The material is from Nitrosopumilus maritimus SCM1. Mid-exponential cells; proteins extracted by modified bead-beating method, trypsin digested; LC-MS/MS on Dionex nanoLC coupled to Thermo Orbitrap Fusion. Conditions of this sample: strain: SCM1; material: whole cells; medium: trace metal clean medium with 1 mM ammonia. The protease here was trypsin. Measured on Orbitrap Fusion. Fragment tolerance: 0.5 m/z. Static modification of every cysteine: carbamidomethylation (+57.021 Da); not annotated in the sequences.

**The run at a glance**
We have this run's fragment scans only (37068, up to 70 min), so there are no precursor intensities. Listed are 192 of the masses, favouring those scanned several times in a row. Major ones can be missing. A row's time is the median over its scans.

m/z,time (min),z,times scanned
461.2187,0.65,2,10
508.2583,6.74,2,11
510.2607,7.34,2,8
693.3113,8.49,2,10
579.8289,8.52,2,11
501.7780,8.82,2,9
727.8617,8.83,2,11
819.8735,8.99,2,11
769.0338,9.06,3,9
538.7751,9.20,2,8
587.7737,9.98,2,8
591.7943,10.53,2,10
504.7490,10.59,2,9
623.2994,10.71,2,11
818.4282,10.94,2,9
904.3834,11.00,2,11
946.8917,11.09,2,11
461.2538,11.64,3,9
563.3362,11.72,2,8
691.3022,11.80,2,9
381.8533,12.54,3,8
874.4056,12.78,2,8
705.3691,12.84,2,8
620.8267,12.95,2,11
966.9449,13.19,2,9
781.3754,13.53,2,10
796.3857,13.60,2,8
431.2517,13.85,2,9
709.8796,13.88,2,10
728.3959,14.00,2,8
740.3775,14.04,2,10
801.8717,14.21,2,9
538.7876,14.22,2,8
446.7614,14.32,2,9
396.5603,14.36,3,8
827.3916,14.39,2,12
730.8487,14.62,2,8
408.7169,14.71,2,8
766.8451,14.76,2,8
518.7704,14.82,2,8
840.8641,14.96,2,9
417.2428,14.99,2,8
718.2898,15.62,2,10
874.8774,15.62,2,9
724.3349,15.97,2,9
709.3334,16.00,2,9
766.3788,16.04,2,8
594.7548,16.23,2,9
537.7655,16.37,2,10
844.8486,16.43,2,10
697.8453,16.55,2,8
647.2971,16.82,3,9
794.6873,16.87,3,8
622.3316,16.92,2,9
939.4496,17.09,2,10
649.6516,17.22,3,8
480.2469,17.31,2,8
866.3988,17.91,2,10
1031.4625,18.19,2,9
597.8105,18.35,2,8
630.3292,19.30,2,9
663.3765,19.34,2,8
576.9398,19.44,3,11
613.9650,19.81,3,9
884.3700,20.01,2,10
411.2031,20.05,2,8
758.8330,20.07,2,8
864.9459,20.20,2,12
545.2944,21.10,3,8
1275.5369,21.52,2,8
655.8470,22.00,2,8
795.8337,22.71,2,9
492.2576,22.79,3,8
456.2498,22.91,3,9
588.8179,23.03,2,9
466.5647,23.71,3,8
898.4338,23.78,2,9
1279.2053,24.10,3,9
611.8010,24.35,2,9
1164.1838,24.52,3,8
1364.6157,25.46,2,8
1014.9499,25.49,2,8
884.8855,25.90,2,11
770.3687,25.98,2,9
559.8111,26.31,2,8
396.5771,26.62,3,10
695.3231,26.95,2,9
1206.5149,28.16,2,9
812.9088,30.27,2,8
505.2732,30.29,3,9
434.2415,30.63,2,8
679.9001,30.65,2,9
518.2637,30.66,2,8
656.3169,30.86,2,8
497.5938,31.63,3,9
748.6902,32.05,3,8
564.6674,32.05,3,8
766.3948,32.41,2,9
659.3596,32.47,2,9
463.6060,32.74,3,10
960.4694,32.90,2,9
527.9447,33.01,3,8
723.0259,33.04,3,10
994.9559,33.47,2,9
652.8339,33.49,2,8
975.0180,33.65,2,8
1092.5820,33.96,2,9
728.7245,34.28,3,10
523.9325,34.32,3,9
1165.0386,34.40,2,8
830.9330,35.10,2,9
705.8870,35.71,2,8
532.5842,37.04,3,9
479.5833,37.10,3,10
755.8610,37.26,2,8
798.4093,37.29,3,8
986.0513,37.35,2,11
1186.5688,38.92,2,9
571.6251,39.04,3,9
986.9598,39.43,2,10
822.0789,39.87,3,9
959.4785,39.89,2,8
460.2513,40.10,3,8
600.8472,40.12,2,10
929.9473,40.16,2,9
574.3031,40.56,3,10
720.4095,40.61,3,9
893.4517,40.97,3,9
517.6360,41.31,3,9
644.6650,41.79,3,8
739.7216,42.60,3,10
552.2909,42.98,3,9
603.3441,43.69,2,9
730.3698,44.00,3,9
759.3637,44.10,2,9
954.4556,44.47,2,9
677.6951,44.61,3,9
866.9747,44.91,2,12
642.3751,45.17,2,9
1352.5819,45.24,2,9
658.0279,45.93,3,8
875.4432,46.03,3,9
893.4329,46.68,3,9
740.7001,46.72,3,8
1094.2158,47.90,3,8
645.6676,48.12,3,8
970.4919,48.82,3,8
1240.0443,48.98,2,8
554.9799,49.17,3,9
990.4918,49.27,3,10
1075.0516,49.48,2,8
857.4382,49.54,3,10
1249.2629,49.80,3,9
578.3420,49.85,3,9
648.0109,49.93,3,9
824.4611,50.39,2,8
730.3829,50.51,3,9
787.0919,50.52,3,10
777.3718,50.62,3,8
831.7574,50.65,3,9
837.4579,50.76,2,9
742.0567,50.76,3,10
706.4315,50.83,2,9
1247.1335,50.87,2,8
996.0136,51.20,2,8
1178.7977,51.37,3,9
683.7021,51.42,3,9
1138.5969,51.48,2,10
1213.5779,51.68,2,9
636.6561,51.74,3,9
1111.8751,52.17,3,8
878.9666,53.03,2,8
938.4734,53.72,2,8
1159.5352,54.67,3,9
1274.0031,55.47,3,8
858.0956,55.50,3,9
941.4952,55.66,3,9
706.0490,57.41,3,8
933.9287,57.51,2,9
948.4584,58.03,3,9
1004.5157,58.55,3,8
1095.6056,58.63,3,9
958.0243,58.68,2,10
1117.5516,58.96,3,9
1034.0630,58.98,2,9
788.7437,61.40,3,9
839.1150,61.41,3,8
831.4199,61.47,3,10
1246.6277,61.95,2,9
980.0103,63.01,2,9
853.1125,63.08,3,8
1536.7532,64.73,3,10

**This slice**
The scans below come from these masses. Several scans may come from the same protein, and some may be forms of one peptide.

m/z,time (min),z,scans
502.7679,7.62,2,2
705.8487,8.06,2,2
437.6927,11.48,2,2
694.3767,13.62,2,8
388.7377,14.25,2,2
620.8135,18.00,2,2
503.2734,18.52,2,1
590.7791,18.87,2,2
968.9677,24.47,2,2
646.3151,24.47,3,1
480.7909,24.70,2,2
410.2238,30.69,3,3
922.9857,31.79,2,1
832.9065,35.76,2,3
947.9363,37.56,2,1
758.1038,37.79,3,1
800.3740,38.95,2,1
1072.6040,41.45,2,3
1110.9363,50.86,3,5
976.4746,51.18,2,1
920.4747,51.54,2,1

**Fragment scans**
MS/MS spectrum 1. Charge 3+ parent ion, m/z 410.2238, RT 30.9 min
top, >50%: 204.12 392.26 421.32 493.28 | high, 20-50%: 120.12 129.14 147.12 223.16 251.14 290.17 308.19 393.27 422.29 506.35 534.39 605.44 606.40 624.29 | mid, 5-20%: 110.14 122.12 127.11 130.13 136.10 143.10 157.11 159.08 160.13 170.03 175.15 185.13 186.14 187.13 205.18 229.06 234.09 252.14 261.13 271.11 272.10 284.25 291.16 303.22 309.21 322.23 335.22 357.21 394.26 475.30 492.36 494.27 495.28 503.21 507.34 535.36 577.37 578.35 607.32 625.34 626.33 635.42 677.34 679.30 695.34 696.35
Likeliest peptide: HLGILAMTGMGK
Assignment confidence: very high, 99%
Could also be: -
Peaks accounted for:
421.32  b4
493.28  y5
204.12  y2
392.26  y4
534.39  b5
251.14  b2
129.14  y1-18
605.44  b6
290.17  b3-18
624.29  y6
308.19  b3
506.35  a5
422.29  b4+i
223.16  a2
147.12  y1
494.27  y5+i
186.14  y2-18
110.14  H immonium
535.36  b5+i
695.34  y7
335.22  y3
475.30  y5-18
625.34  y6+i
677.34  y7-18
303.22  b6(2+)
696.35  y7+i

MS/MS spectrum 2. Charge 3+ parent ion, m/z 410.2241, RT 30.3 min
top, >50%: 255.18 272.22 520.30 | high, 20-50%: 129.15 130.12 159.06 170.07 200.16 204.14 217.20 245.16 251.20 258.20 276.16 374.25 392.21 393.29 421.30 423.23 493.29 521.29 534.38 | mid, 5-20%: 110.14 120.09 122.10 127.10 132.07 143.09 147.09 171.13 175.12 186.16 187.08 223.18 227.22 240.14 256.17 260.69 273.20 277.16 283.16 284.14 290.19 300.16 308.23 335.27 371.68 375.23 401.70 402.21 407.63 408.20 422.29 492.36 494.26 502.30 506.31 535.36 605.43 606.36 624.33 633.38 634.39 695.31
Same precursor as scan 1. Shared peaks include that scan's b6, y1, y2, y3, y4, y5, y6 and y7.
Likeliest peptide: HLGILAMTGMGK
Assignment confidence: very high, 99%
Could also be: -
Peaks accounted for:
421.30  b4
493.29  y5
130.12  y1-17
129.15  y1-18
392.21  y4
374.25  y4-18
251.20  b2
204.14  y2
534.38  b5
147.09  y1
308.23  b3
605.43  b6
624.33  y6
290.19  b3-18
335.27  y3
695.31  y7
422.29  b4+i
223.18  a2
186.16  y2-18
494.26  y5+i
535.36  b5+i

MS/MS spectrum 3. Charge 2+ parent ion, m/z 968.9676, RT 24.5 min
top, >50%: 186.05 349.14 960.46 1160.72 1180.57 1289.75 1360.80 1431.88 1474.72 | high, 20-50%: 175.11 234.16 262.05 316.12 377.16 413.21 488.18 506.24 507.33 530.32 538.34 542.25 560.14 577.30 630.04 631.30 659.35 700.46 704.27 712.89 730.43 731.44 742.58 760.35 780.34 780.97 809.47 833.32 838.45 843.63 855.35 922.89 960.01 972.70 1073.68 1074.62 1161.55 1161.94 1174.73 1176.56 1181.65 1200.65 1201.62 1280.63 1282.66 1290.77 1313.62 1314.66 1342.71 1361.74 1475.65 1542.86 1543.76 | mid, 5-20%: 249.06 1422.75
Likeliest peptide: NFDEAAESTEIAELNKR
Assignment confidence: very high, 99%
Could also be: -
Peaks accounted for:
1160.72  y10
1360.80  y12
1289.75  y11
1431.88  y13
349.14  a3
1073.68  y9
730.43  y6
1290.77  y11+i
262.05  b2
659.35  y5
234.16  a2
506.24  b4
1361.74  y12+i
972.70  y8
377.16  b3
760.35  b7-17
838.45  y15(2+)
960.01  p-18(2+)
631.30  b6-17
780.97  y14(2+)
530.32  y4
843.63  y7
577.30  b5
1342.71  y12-18
731.44  y6+i
1074.62  y9+i
1161.55  y10+i
175.11  y1
560.14  b5-17
488.18  b4-18

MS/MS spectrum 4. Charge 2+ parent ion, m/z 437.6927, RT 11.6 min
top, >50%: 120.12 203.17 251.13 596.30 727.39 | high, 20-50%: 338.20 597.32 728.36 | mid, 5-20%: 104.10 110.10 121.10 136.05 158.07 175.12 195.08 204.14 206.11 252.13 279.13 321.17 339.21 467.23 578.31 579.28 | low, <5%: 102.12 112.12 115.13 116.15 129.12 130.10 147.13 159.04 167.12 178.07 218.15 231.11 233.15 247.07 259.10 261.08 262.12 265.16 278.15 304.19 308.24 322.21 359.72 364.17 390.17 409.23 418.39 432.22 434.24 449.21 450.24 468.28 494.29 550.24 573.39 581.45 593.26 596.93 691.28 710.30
Likeliest peptide: unknown

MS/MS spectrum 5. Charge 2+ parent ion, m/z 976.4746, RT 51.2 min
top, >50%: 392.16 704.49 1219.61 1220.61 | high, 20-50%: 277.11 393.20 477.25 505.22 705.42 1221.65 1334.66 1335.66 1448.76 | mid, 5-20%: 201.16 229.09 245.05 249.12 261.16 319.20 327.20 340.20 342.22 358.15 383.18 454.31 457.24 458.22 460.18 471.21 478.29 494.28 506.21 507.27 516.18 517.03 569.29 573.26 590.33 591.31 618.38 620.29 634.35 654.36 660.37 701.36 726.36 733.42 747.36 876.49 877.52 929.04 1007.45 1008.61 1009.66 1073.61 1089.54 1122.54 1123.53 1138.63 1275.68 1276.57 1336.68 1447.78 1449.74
Likeliest peptide: FEDILDPDMGDPISFIK
Assignment confidence: very high, 99%
Could also be: -
Peaks accounted for:
1219.61  y11
1220.61  y11+i
392.16  b3
704.49  y6
1335.66  y12+i
1334.66  y12
477.25  a4 or y4-17
705.42  y6+i
505.22  b4
277.11  b2
393.20  b3+i
1447.78  y13
249.12  a2
733.42  b6
876.49  y8
494.28  y4
1122.54  y10
590.33  a5 or y5-17
1007.45  y9
618.38  b5
506.21  b4+i
877.52  y8+i
1123.53  y10+i

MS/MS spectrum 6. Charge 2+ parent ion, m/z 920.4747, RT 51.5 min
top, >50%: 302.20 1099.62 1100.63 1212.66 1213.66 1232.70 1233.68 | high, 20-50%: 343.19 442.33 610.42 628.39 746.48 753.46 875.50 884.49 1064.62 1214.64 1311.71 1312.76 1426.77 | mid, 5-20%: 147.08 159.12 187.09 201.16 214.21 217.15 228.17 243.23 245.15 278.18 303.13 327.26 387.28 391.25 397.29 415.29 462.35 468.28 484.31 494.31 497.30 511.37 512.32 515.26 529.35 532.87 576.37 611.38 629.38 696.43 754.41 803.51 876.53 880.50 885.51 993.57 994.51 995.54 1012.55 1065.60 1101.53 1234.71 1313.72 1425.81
Likeliest peptide: SVDLNVLSQMGSFAIMK
Assignment confidence: very high, 99%
Could also be: -
Peaks accounted for:
1212.66  y11
1099.62  y10
1213.66  y11+i
302.20  b3
1100.63  y10+i
753.46  y7
628.39  b6
884.49  y8
1311.71  y12
1312.76  y12+i
1426.77  y13+i
610.42  b6-18
1425.81  y13
512.32  b5-17
278.18  y2
159.12  a2
511.37  b5-18
529.35  b5
885.51  y8+i
1012.55  y9
462.35  y4
397.29  b4-18
754.41  y7+i
995.54  y9-17
187.09  b2
387.28  a4
629.38  b6+i
415.29  b4
391.25  y3
147.08  y1
696.43  y6

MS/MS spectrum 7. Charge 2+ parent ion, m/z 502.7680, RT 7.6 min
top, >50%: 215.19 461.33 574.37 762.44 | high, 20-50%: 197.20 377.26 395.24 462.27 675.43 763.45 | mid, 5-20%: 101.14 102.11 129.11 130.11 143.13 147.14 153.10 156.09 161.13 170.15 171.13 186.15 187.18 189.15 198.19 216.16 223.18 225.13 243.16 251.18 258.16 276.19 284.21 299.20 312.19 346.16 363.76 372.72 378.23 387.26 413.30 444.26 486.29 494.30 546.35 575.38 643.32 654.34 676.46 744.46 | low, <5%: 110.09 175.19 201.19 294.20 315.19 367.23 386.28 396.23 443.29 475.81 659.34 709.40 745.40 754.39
Likeliest peptide: EISTLGQEK
Assignment confidence: very high, 99%
Could also be: -
Peaks accounted for:
762.44  y7
215.19  a2
461.33  y4
574.37  y5
763.45  y7+i
675.43  y6
462.27  y4+i
129.11  y1-18
575.38  y5+i
243.16  b2
225.13  b2-18
276.19  y2
676.46  y6+i
312.19  b3-18
258.16  y2-18
147.14  y1
413.30  b4-18
444.26  y4-17
387.26  y3-17
744.46  y7-18
443.29  y4-18
386.28  y3-18

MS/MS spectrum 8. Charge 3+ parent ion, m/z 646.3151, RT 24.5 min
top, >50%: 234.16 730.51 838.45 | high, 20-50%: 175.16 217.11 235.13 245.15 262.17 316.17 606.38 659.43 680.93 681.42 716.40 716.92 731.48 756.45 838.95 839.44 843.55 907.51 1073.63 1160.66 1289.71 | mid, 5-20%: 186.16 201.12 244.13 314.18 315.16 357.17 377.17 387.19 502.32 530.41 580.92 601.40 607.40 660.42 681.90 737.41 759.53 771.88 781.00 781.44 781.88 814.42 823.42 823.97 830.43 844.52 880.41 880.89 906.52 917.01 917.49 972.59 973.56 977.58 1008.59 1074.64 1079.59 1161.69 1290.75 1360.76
The same neutral mass as scan 3, at another charge and at about the same time. The peaks in common include scan 3's y7, y8, y9, y10, y11, y12, y14(2+) and y15(2+).
Likeliest peptide: NFDEAAESTEIAELNKR
Assignment confidence: very high, 99%
Could also be: -
Peaks accounted for:
234.16  a2
838.45  y15(2+)
730.51  y6
843.55  y7
680.93  y12(2+)
1160.66  y10
716.40  y13(2+)
245.15  b2-17
1289.71  y11
262.17  b2
175.16  y1
659.43  y5
731.48  y6+i
1073.63  y9
781.00  y14(2+)
1161.69  y10+i
972.59  y8
844.52  y7+i
530.41  y4
1290.75  y11+i
244.13  b2-18
580.92  y10(2+)
1074.64  y9+i
1360.76  y12
973.56  y8+i
660.42  y5+i
377.17  b3

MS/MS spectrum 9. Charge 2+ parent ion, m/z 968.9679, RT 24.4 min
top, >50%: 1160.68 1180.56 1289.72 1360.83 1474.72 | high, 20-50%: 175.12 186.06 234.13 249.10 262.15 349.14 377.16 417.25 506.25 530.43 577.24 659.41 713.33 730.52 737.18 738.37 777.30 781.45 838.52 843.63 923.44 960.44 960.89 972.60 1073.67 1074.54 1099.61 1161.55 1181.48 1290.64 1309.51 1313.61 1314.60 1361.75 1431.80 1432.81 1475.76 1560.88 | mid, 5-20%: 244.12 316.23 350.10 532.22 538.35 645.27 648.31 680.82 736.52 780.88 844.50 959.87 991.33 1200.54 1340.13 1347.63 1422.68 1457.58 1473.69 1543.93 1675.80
Same precursor as scan 3 and at about the same time. Recurring here: scan 3's y8, y9, y10, y11, y12, y13, y14(2+) and y15(2+).
Likeliest peptide: NFDEAAESTEIAELNKR
Assignment confidence: very high, 99%
Could also be: -
Peaks accounted for:
1160.68  y10
1289.72  y11
1360.83  y12
1431.80  y13
1073.67  y9
843.63  y7
349.14  a3
730.52  y6
262.15  b2
960.44  p-18(2+)
1161.55  y10+i
1074.54  y9+i
577.24  b5
1290.64  y11+i
972.60  y8
506.25  b4
838.52  y15(2+)
377.16  b3
175.12  y1
234.13  a2
417.25  y3
530.43  y4
1432.81  y13+i
777.30  b7
659.41  y5
1361.75  y12+i
1560.88  y14
844.50  y7+i
1675.80  y15
648.31  b6
780.88  y14(2+)
244.12  b2-18
680.82  y12(2+)

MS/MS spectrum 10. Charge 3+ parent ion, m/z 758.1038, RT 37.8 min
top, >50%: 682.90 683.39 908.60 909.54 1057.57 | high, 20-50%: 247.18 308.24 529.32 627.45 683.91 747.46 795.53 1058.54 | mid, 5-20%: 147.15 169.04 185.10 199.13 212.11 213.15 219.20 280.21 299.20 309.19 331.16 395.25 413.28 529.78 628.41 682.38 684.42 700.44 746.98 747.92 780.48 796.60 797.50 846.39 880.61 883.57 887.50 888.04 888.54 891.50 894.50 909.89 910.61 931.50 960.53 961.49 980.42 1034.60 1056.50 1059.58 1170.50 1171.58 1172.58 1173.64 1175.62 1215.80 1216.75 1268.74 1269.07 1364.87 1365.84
Likeliest peptide: KGQSIIPAIPPIPGTEITQPSK
Assignment confidence: high, 90%
Could also be: -
Peaks accounted for:
908.60  b9
682.90  y13(2+)
1057.57  y10
909.54  b9+i
1058.54  y10+i
529.32  y10(2+)
795.53  b8
627.45  b6
331.16  y3
960.53  y9
1364.87  y13
1215.80  b12
1365.84  y13+i
628.41  b6+i
147.15  y1
961.49  y9+i
796.60  b8+i
169.04  b2-17
891.50  b9-17
1216.75  b12+i
980.42  y19(2+)

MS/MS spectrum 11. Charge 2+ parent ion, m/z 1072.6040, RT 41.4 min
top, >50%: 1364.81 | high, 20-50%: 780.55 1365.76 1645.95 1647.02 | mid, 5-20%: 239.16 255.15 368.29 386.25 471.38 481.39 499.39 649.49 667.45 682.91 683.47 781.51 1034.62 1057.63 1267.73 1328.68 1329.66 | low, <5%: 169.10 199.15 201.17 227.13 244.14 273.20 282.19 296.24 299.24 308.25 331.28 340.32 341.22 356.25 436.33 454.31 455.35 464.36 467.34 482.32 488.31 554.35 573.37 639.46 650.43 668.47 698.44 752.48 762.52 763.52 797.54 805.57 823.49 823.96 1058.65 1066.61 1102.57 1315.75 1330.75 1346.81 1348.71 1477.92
Compared with scan 10, the neutral mass is about 128.10 Da lighter. Recurring here: that scan's y3, y10, y13 and y13(2+). Shifted by that mass: scan 10's b6 to 499.39 (b5 here), b8 to 667.45 (b7 here), b9 to 780.55 (b8 here).
Likeliest peptide: GQSIIPAIPPIPGTEITQPSK
Assignment confidence: high, 90%
Could also be: -
Peaks accounted for:
1364.81  y13
1365.76  y13+i
1645.95  y16
780.55  b8
1647.02  y16+i
682.91  y13(2+)
1057.63  y10
368.29  b4-18
667.45  b7
649.49  b7-18
481.39  b5-18
386.25  b4
499.39  b5
471.38  a5
781.51  b8+i
255.15  b3-18
1267.73  y12
1058.65  y10+i
762.52  b8-18
1477.92  y14
752.48  a8
169.10  b2-17
823.49  y16(2+)
273.20  b3
668.47  b7+i
331.28  y3
1346.81  y13-18
639.46  a7

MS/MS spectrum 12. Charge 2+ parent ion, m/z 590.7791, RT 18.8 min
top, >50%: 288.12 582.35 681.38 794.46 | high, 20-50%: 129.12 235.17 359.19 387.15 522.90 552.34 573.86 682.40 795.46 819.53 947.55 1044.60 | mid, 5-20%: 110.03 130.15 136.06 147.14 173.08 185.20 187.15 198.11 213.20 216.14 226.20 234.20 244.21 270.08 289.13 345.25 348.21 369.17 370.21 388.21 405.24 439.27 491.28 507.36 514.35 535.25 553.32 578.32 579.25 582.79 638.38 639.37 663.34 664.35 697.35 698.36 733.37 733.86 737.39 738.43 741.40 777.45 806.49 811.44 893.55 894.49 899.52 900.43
Likeliest peptide: DGDVIEFGNSK
Assignment confidence: very high, 99%
Could also be: -
Peaks accounted for:
288.12  b3
794.46  y7
681.38  y6
552.34  y5
795.46  y7+i
129.12  y1-18
359.19  a4
947.55  b9
387.15  b4
682.40  y6+i
173.08  b2
405.24  y4
369.17  b4-18
893.55  y8
216.14  y2-18
663.34  y6-18
234.20  y2
270.08  b3-18
147.14  y1
777.45  y7-17
553.32  y5+i
535.25  y5-17
348.21  y3

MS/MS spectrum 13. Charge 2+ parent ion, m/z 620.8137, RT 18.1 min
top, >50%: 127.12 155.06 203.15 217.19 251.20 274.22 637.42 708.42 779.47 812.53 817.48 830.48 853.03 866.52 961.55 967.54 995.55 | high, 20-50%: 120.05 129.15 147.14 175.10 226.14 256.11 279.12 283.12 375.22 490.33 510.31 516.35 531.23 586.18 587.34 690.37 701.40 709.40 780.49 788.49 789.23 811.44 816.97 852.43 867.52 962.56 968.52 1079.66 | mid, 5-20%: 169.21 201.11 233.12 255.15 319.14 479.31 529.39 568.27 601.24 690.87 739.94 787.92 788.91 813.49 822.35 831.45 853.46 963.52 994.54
Likeliest peptide: SSVTSAAFTDVR
Assignment confidence: very high, 99%
Could also be: -
Peaks accounted for:
967.54  y9
708.42  y6
274.22  y2 or b3
866.52  y8
779.47  y7
637.42  y5
968.52  y9+i
256.11  b3-18 or y2-18
852.43  b9
175.10  b2 or y1
690.37  y6-18
147.14  a2
375.22  b4
780.49  y7+i
120.05  F immonium
709.40  y6+i
490.33  y4

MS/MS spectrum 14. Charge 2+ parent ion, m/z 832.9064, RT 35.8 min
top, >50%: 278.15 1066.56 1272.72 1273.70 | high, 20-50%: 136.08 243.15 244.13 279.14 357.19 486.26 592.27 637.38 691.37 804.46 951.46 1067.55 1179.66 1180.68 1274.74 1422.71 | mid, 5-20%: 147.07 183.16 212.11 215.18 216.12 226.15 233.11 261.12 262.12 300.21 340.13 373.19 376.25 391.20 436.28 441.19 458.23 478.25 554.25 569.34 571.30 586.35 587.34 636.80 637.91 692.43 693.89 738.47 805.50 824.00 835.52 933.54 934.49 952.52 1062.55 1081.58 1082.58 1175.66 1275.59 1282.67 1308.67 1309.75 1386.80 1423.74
Likeliest peptide: LENEIDFIVNSEDK
Assignment confidence: very high, 99%
Could also be: -
Peaks accounted for:
1066.56  y9
1179.66  y10
691.37  y6
1067.55  y9+i
357.19  b3
592.27  y5
804.46  y7
951.46  y8
243.15  b2
486.26  b4
1180.68  y10+i
1422.71  y12
215.18  a2
952.52  y8+i
391.20  y3
340.13  b3-17
1308.67  y11
934.49  y8-17
1423.74  y12+i
373.19  y3-18
226.15  b2-17
262.12  y2
458.23  a4
1309.75  y11+i
147.07  y1
478.25  y4
692.43  y6+i
571.30  a5
824.00  p-18(2+)
933.54  y8-18
805.50  y7+i
1386.80  b12-17

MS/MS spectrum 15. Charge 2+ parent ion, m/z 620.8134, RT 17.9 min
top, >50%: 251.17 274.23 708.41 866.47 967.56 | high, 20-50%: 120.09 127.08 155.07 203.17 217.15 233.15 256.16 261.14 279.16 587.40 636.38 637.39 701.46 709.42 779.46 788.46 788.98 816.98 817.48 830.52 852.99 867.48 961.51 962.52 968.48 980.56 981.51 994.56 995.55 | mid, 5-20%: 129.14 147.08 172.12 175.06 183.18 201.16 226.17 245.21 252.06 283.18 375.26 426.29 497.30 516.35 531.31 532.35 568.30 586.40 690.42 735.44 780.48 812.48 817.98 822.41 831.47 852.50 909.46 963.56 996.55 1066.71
Same precursor as scan 13 and at about the same time. Recurring here: scan 13's b4, b9, y5, y6, y7, y8 and y9.
Likeliest peptide: SSVTSAAFTDVR
Assignment confidence: very high, 99%
Could also be: -
Peaks accounted for:
967.56  y9
866.47  y8
274.23  y2 or b3
708.41  y6
968.48  y9+i
779.46  y7
637.39  y5
120.09  F immonium
256.16  b3-18 or y2-18
867.48  y8+i
709.42  y6+i
780.48  y7+i
175.06  b2 or y1
375.26  b4
147.08  a2
852.50  b9
690.42  y6-18
586.40  b7-18

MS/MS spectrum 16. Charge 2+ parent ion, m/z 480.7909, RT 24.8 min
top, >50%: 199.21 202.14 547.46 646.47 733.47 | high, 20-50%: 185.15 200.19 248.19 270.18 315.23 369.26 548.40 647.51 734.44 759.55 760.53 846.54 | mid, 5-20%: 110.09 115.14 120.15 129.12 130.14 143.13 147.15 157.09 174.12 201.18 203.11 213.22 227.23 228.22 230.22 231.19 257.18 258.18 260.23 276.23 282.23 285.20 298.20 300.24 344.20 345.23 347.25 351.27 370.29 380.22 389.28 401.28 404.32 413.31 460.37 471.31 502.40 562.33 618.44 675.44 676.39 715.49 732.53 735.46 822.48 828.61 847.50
Likeliest peptide: SNLVSLVTK
Assignment confidence: very high, 99%
Could also be: -
Peaks accounted for:
547.46  y5
202.14  b2
646.47  y6
759.55  y7
248.19  y2
548.40  y5+i
647.51  y6+i
315.23  b3
185.15  b2-17
760.53  y7+i
347.25  y3
147.15  y1
129.12  y1-18
460.37  y4
174.12  a2
298.20  b3-17
380.22  y7(2+)
230.22  y2-18

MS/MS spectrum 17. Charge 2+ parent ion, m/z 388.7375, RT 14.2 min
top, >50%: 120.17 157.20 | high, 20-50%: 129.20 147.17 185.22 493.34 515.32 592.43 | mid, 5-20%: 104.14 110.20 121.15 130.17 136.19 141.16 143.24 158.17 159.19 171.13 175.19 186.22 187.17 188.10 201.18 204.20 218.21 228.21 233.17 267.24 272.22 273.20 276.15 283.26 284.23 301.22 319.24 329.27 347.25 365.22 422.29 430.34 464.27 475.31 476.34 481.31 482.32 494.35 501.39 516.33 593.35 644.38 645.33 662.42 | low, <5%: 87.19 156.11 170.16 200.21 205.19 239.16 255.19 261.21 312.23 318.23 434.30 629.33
Likeliest peptide: AIVAGFAK
Assignment confidence: very high, 99%
Could also be: -
Peaks accounted for:
120.17  F immonium
157.20  a2
592.43  y6
129.20  y1-18
493.34  y5
147.17  y1
185.22  b2
347.25  y3-18
218.21  y2
476.34  y5-17
422.29  y4
593.35  y6+i
494.35  y5+i
365.22  y3
284.23  b3
201.18  y2-17
200.21  y2-18

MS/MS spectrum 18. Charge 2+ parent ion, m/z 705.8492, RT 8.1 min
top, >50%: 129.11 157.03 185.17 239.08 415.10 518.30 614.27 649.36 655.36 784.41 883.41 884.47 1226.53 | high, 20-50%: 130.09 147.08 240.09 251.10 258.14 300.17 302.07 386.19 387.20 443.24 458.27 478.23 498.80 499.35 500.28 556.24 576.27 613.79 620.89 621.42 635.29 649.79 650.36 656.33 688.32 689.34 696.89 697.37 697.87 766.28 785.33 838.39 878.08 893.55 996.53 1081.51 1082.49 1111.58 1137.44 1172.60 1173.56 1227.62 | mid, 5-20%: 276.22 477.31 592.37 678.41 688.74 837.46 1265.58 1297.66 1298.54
Likeliest peptide: IADDLVEHNQEK
Assignment confidence: very high, 99%
Could also be: -
Peaks accounted for:
883.41  y7
784.41  y6
1226.53  y10
185.17  b2
649.36  y11(2+)
415.10  b4
157.03  a2
655.36  y5
129.11  y1-18
884.47  y7+i
518.30  y4
613.79  y10(2+)
1227.62  y10+i
556.24  y9(2+)
387.20  a4 or y3-17
1111.58  y9
500.28  a5 or y4-18
996.53  y8
785.33  y6+i
300.17  b3
147.08  y1
696.89  p-18(2+)
498.80  y8(2+)
386.19  y3-18
893.55  b8
656.33  y5+i
1297.66  y11
1298.54  y11+i
276.22  y2

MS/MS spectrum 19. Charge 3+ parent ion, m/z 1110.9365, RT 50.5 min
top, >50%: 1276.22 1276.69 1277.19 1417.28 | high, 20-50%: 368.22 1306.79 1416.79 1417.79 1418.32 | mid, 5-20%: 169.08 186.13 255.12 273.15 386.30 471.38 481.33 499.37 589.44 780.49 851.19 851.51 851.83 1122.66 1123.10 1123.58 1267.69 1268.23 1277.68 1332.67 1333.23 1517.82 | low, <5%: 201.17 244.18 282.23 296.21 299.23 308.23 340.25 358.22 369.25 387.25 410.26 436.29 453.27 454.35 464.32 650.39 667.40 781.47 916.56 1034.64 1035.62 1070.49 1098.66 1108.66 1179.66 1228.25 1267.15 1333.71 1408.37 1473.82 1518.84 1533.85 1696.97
Relative to scan 11, the neutral mass is about 1186.59 Da heavier. Recurring here: scan 11's b3, b4, b5, b7 and b8. Moved by the same mass, divided by the ion's charge: scan 11's y3 to 1517.82 (y13 here), y13(2+) to 1276.22 (y23(2+) here), y16(2+) to 1416.79 (y26(2+) here).
Likeliest peptide: GQSIIPAIPPIPGTEITQPSKQDLEEIFSPK
Assignment confidence: high, 90%
Could also be: -
Peaks accounted for:
1276.22  y23(2+)
1416.79  y26(2+)
368.22  b4-18
851.51  y23(3+)
780.49  b8
386.30  b4
481.33  b5-18
255.12  b3-18
471.38  a5
499.37  b5
1122.66  y20(2+)
273.15  b3
186.13  b2
169.08  b2-17
1332.67  y24(2+)
1517.82  y13
781.47  b8+i
1518.84  y13+i
667.40  b7
296.21  y5(2+)
244.18  y2
358.22  a4
650.39  b7-17
387.25  b4+i

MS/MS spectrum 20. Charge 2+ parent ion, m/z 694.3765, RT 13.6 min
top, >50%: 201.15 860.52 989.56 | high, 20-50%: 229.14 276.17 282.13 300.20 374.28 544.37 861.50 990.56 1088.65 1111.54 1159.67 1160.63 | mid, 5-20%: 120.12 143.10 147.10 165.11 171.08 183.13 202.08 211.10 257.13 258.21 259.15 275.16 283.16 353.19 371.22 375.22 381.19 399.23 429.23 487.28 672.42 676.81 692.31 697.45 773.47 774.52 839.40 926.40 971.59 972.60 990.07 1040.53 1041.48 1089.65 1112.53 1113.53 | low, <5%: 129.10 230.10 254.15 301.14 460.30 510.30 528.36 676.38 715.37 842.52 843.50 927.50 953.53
Likeliest peptide: EVAVESTQGLVQK
Assignment confidence: very high, 99%
Could also be: -
Peaks accounted for:
989.56  y9
201.15  a2
860.52  y8
300.20  b3
229.14  b2
1159.67  y11
1088.65  y10
861.50  y8+i
1160.63  y11+i
374.28  y3
544.37  y5
282.13  b3-18
773.47  y7
971.59  y9-18
1089.65  y10+i
381.19  b4-18
275.16  y2
399.23  b4
211.10  b2-18
672.42  y6
258.21  y2-17
972.60  y9-18+i
487.28  y4
371.22  a4
147.10  y1
257.13  y2-18
375.22  y3+i
774.52  y7+i
842.52  y8-18
510.30  b5-18
528.36  b5
129.10  y1-18

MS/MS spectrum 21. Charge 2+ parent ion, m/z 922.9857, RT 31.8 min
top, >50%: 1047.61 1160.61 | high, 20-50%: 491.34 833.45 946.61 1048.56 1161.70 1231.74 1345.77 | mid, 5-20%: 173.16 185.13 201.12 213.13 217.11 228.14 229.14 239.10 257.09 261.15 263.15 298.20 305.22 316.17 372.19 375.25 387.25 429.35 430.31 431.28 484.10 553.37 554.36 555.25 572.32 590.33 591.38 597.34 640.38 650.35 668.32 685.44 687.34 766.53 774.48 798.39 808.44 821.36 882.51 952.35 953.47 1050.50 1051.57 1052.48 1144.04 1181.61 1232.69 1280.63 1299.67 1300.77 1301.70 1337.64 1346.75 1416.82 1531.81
Likeliest peptide: ISLDANAITIDQVGESAK
Assignment confidence: very high, 99%
Could also be: -
Peaks accounted for:
1047.61  y10
1160.61  y11
1345.77  y13
1231.74  y12
833.45  y8
1048.56  y10+i
1161.70  y11+i
491.34  y5
946.61  y9
1346.75  y13+i
201.12  b2
1232.69  y12+i
668.32  b7-17
590.33  y6
685.44  b7
1531.81  y15
173.16  a2
882.51  b9-17
429.35  b4
1416.82  y14
798.39  b8
766.53  y15(2+)
305.22  y3
597.34  b6-17

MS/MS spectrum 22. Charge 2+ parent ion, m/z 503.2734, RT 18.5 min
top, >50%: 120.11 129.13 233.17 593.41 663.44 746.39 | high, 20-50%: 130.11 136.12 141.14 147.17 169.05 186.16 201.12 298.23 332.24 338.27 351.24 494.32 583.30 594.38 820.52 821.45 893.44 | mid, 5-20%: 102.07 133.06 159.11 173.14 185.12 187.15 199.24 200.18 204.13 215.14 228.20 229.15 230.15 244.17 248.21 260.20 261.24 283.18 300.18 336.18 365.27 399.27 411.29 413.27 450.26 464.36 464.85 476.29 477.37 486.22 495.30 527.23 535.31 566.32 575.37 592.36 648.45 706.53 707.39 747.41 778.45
Likeliest peptide: ANNLVEFAK
Assignment confidence: very high, 99%
Could also be: -
Peaks accounted for:
129.13  y1-18
120.11  F immonium
593.41  y5
186.16  b2
147.17  y1
169.05  b2-17
820.52  y7
594.38  y5+i
706.53  y6
300.18  b3
365.27  y3
283.18  b3-17
476.29  y4-18
575.37  y5-18
413.27  b4

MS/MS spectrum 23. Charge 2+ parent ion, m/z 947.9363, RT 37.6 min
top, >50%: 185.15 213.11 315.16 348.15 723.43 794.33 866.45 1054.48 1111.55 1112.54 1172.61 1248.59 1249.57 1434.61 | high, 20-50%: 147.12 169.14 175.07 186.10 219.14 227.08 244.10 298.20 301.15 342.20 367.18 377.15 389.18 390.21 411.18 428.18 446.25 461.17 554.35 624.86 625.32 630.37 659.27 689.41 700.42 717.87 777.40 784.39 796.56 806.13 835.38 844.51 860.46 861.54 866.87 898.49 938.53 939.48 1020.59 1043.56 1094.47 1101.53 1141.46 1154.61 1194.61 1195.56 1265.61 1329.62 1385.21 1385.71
Likeliest peptide: AFEIWHGMEAPYNAMK
Assignment confidence: very high, 99%
Could also be: -
Peaks accounted for:
1248.59  y11
348.15  b3
1111.55  y10
1172.61  b10
1434.61  y12
723.43  y6
794.33  y7
1249.57  y11+i
1112.54  y10+i
1054.48  y9
147.12  y1
219.14  b2
1101.53  b9
784.39  b6
624.86  y11(2+)
461.17  b4
717.87  y12(2+)

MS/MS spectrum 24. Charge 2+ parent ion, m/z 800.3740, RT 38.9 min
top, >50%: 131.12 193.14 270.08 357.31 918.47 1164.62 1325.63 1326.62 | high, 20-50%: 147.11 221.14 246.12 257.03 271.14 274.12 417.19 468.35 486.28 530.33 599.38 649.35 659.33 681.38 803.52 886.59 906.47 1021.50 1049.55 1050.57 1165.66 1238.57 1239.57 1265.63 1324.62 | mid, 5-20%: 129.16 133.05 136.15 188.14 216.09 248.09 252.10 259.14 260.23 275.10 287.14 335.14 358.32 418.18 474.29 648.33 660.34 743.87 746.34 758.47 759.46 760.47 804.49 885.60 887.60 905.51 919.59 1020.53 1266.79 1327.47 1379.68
Likeliest peptide: GYNTDMDGFLEPLK
Assignment confidence: very high, 99%
Could also be: -
Peaks accounted for:
357.31  y3
1164.62  y10
918.47  y8
193.14  a2
1049.55  y9
803.52  y7
221.14  b2
147.11  y1
1265.63  y11
1165.66  y10+i
1050.57  y9+i
486.28  y4
468.35  y4-18
599.38  y5
136.15  Y immonium
260.23  y2
1266.79  y11+i
358.32  y3+i
746.34  y6
919.59  y8+i
129.16  y1-18
1379.68  y12
335.14  b3
804.49  y7+i

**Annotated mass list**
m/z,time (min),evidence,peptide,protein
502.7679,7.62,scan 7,EISTLGQEK,Beta-lactamase domain protein (A9A433)
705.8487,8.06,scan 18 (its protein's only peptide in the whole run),IADDLVEHNQEK,Uncharacterized protein (A9A211) (rests on one peptide)
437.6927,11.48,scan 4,unlabelled,-
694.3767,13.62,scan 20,EVAVESTQGLVQK,Helicase HerA central domain-containing protein (A9A1G0)
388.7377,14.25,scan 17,AIVAGFAK,aroE
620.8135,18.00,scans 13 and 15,SSVTSAAFTDVR,Helicase HerA central domain-containing protein (A9A1G0)
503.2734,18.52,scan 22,ANNLVEFAK,aroE
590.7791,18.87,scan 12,DGDVIEFGNSK,Beta-lactamase domain protein (A9A433)
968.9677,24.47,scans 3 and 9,NFDEAAESTEIAELNKR,Helicase HerA central domain-containing protein (A9A1G0)
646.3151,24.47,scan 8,NFDEAAESTEIAELNKR,Helicase HerA central domain-containing protein (A9A1G0)
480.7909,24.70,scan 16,SNLVSLVTK,Helicase HerA central domain-containing protein (A9A1G0)
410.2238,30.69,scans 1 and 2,HLGILAMTGMGK,Helicase HerA central domain-containing protein (A9A1G0)
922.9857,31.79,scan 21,ISLDANAITIDQVGESAK,aroE
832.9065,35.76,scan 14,LENEIDFIVNSEDK,Helicase HerA central domain-containing protein (A9A1G0)
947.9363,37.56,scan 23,AFEIWHGMEAPYNAMK,aroE
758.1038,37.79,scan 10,KGQSIIPAIPPIPGTEITQPSK,Helicase HerA central domain-containing protein (A9A1G0)
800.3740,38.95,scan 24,GYNTDMDGFLEPLK,aroE
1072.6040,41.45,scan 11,GQSIIPAIPPIPGTEITQPSK,Helicase HerA central domain-containing protein (A9A1G0)
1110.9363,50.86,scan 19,GQSIIPAIPPIPGTEITQPSKQDLEEIFSPK,Helicase HerA central domain-containing protein (A9A1G0)
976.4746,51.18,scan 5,FEDILDPDMGDPISFIK,Helicase HerA central domain-containing protein (A9A1G0)
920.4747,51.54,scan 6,SVDLNVLSQMGSFAIMK,Helicase HerA central domain-containing protein (A9A1G0)

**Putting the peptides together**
- Scans 1, 2, 3, 5, 6, 8, 9, 10, 11, 13, 14, 15, 16, 19 and 20: 11 peptides of Helicase HerA central domain-containing protein (Nmar_1243, A9A1G0). These scans cover residues 45-73, 92-123, 152-172, 250-263, 286-302, 403-419 and 493-505 of its 510 residues.
- Scans 7 and 12: 2 peptides of Beta-lactamase domain protein (Nmar_0321, A9A433). These scans cover residues 92-102 and 175-183 of its 202 residues.
- Scans 17, 21, 22, 23 and 24: 5 peptides of Shikimate dehydrogenase (NADP(+)) (aroE, A9A233). These scans cover residues 98-111, 133-140, 156-164, 166-183 and 251-266 of its 273 residues.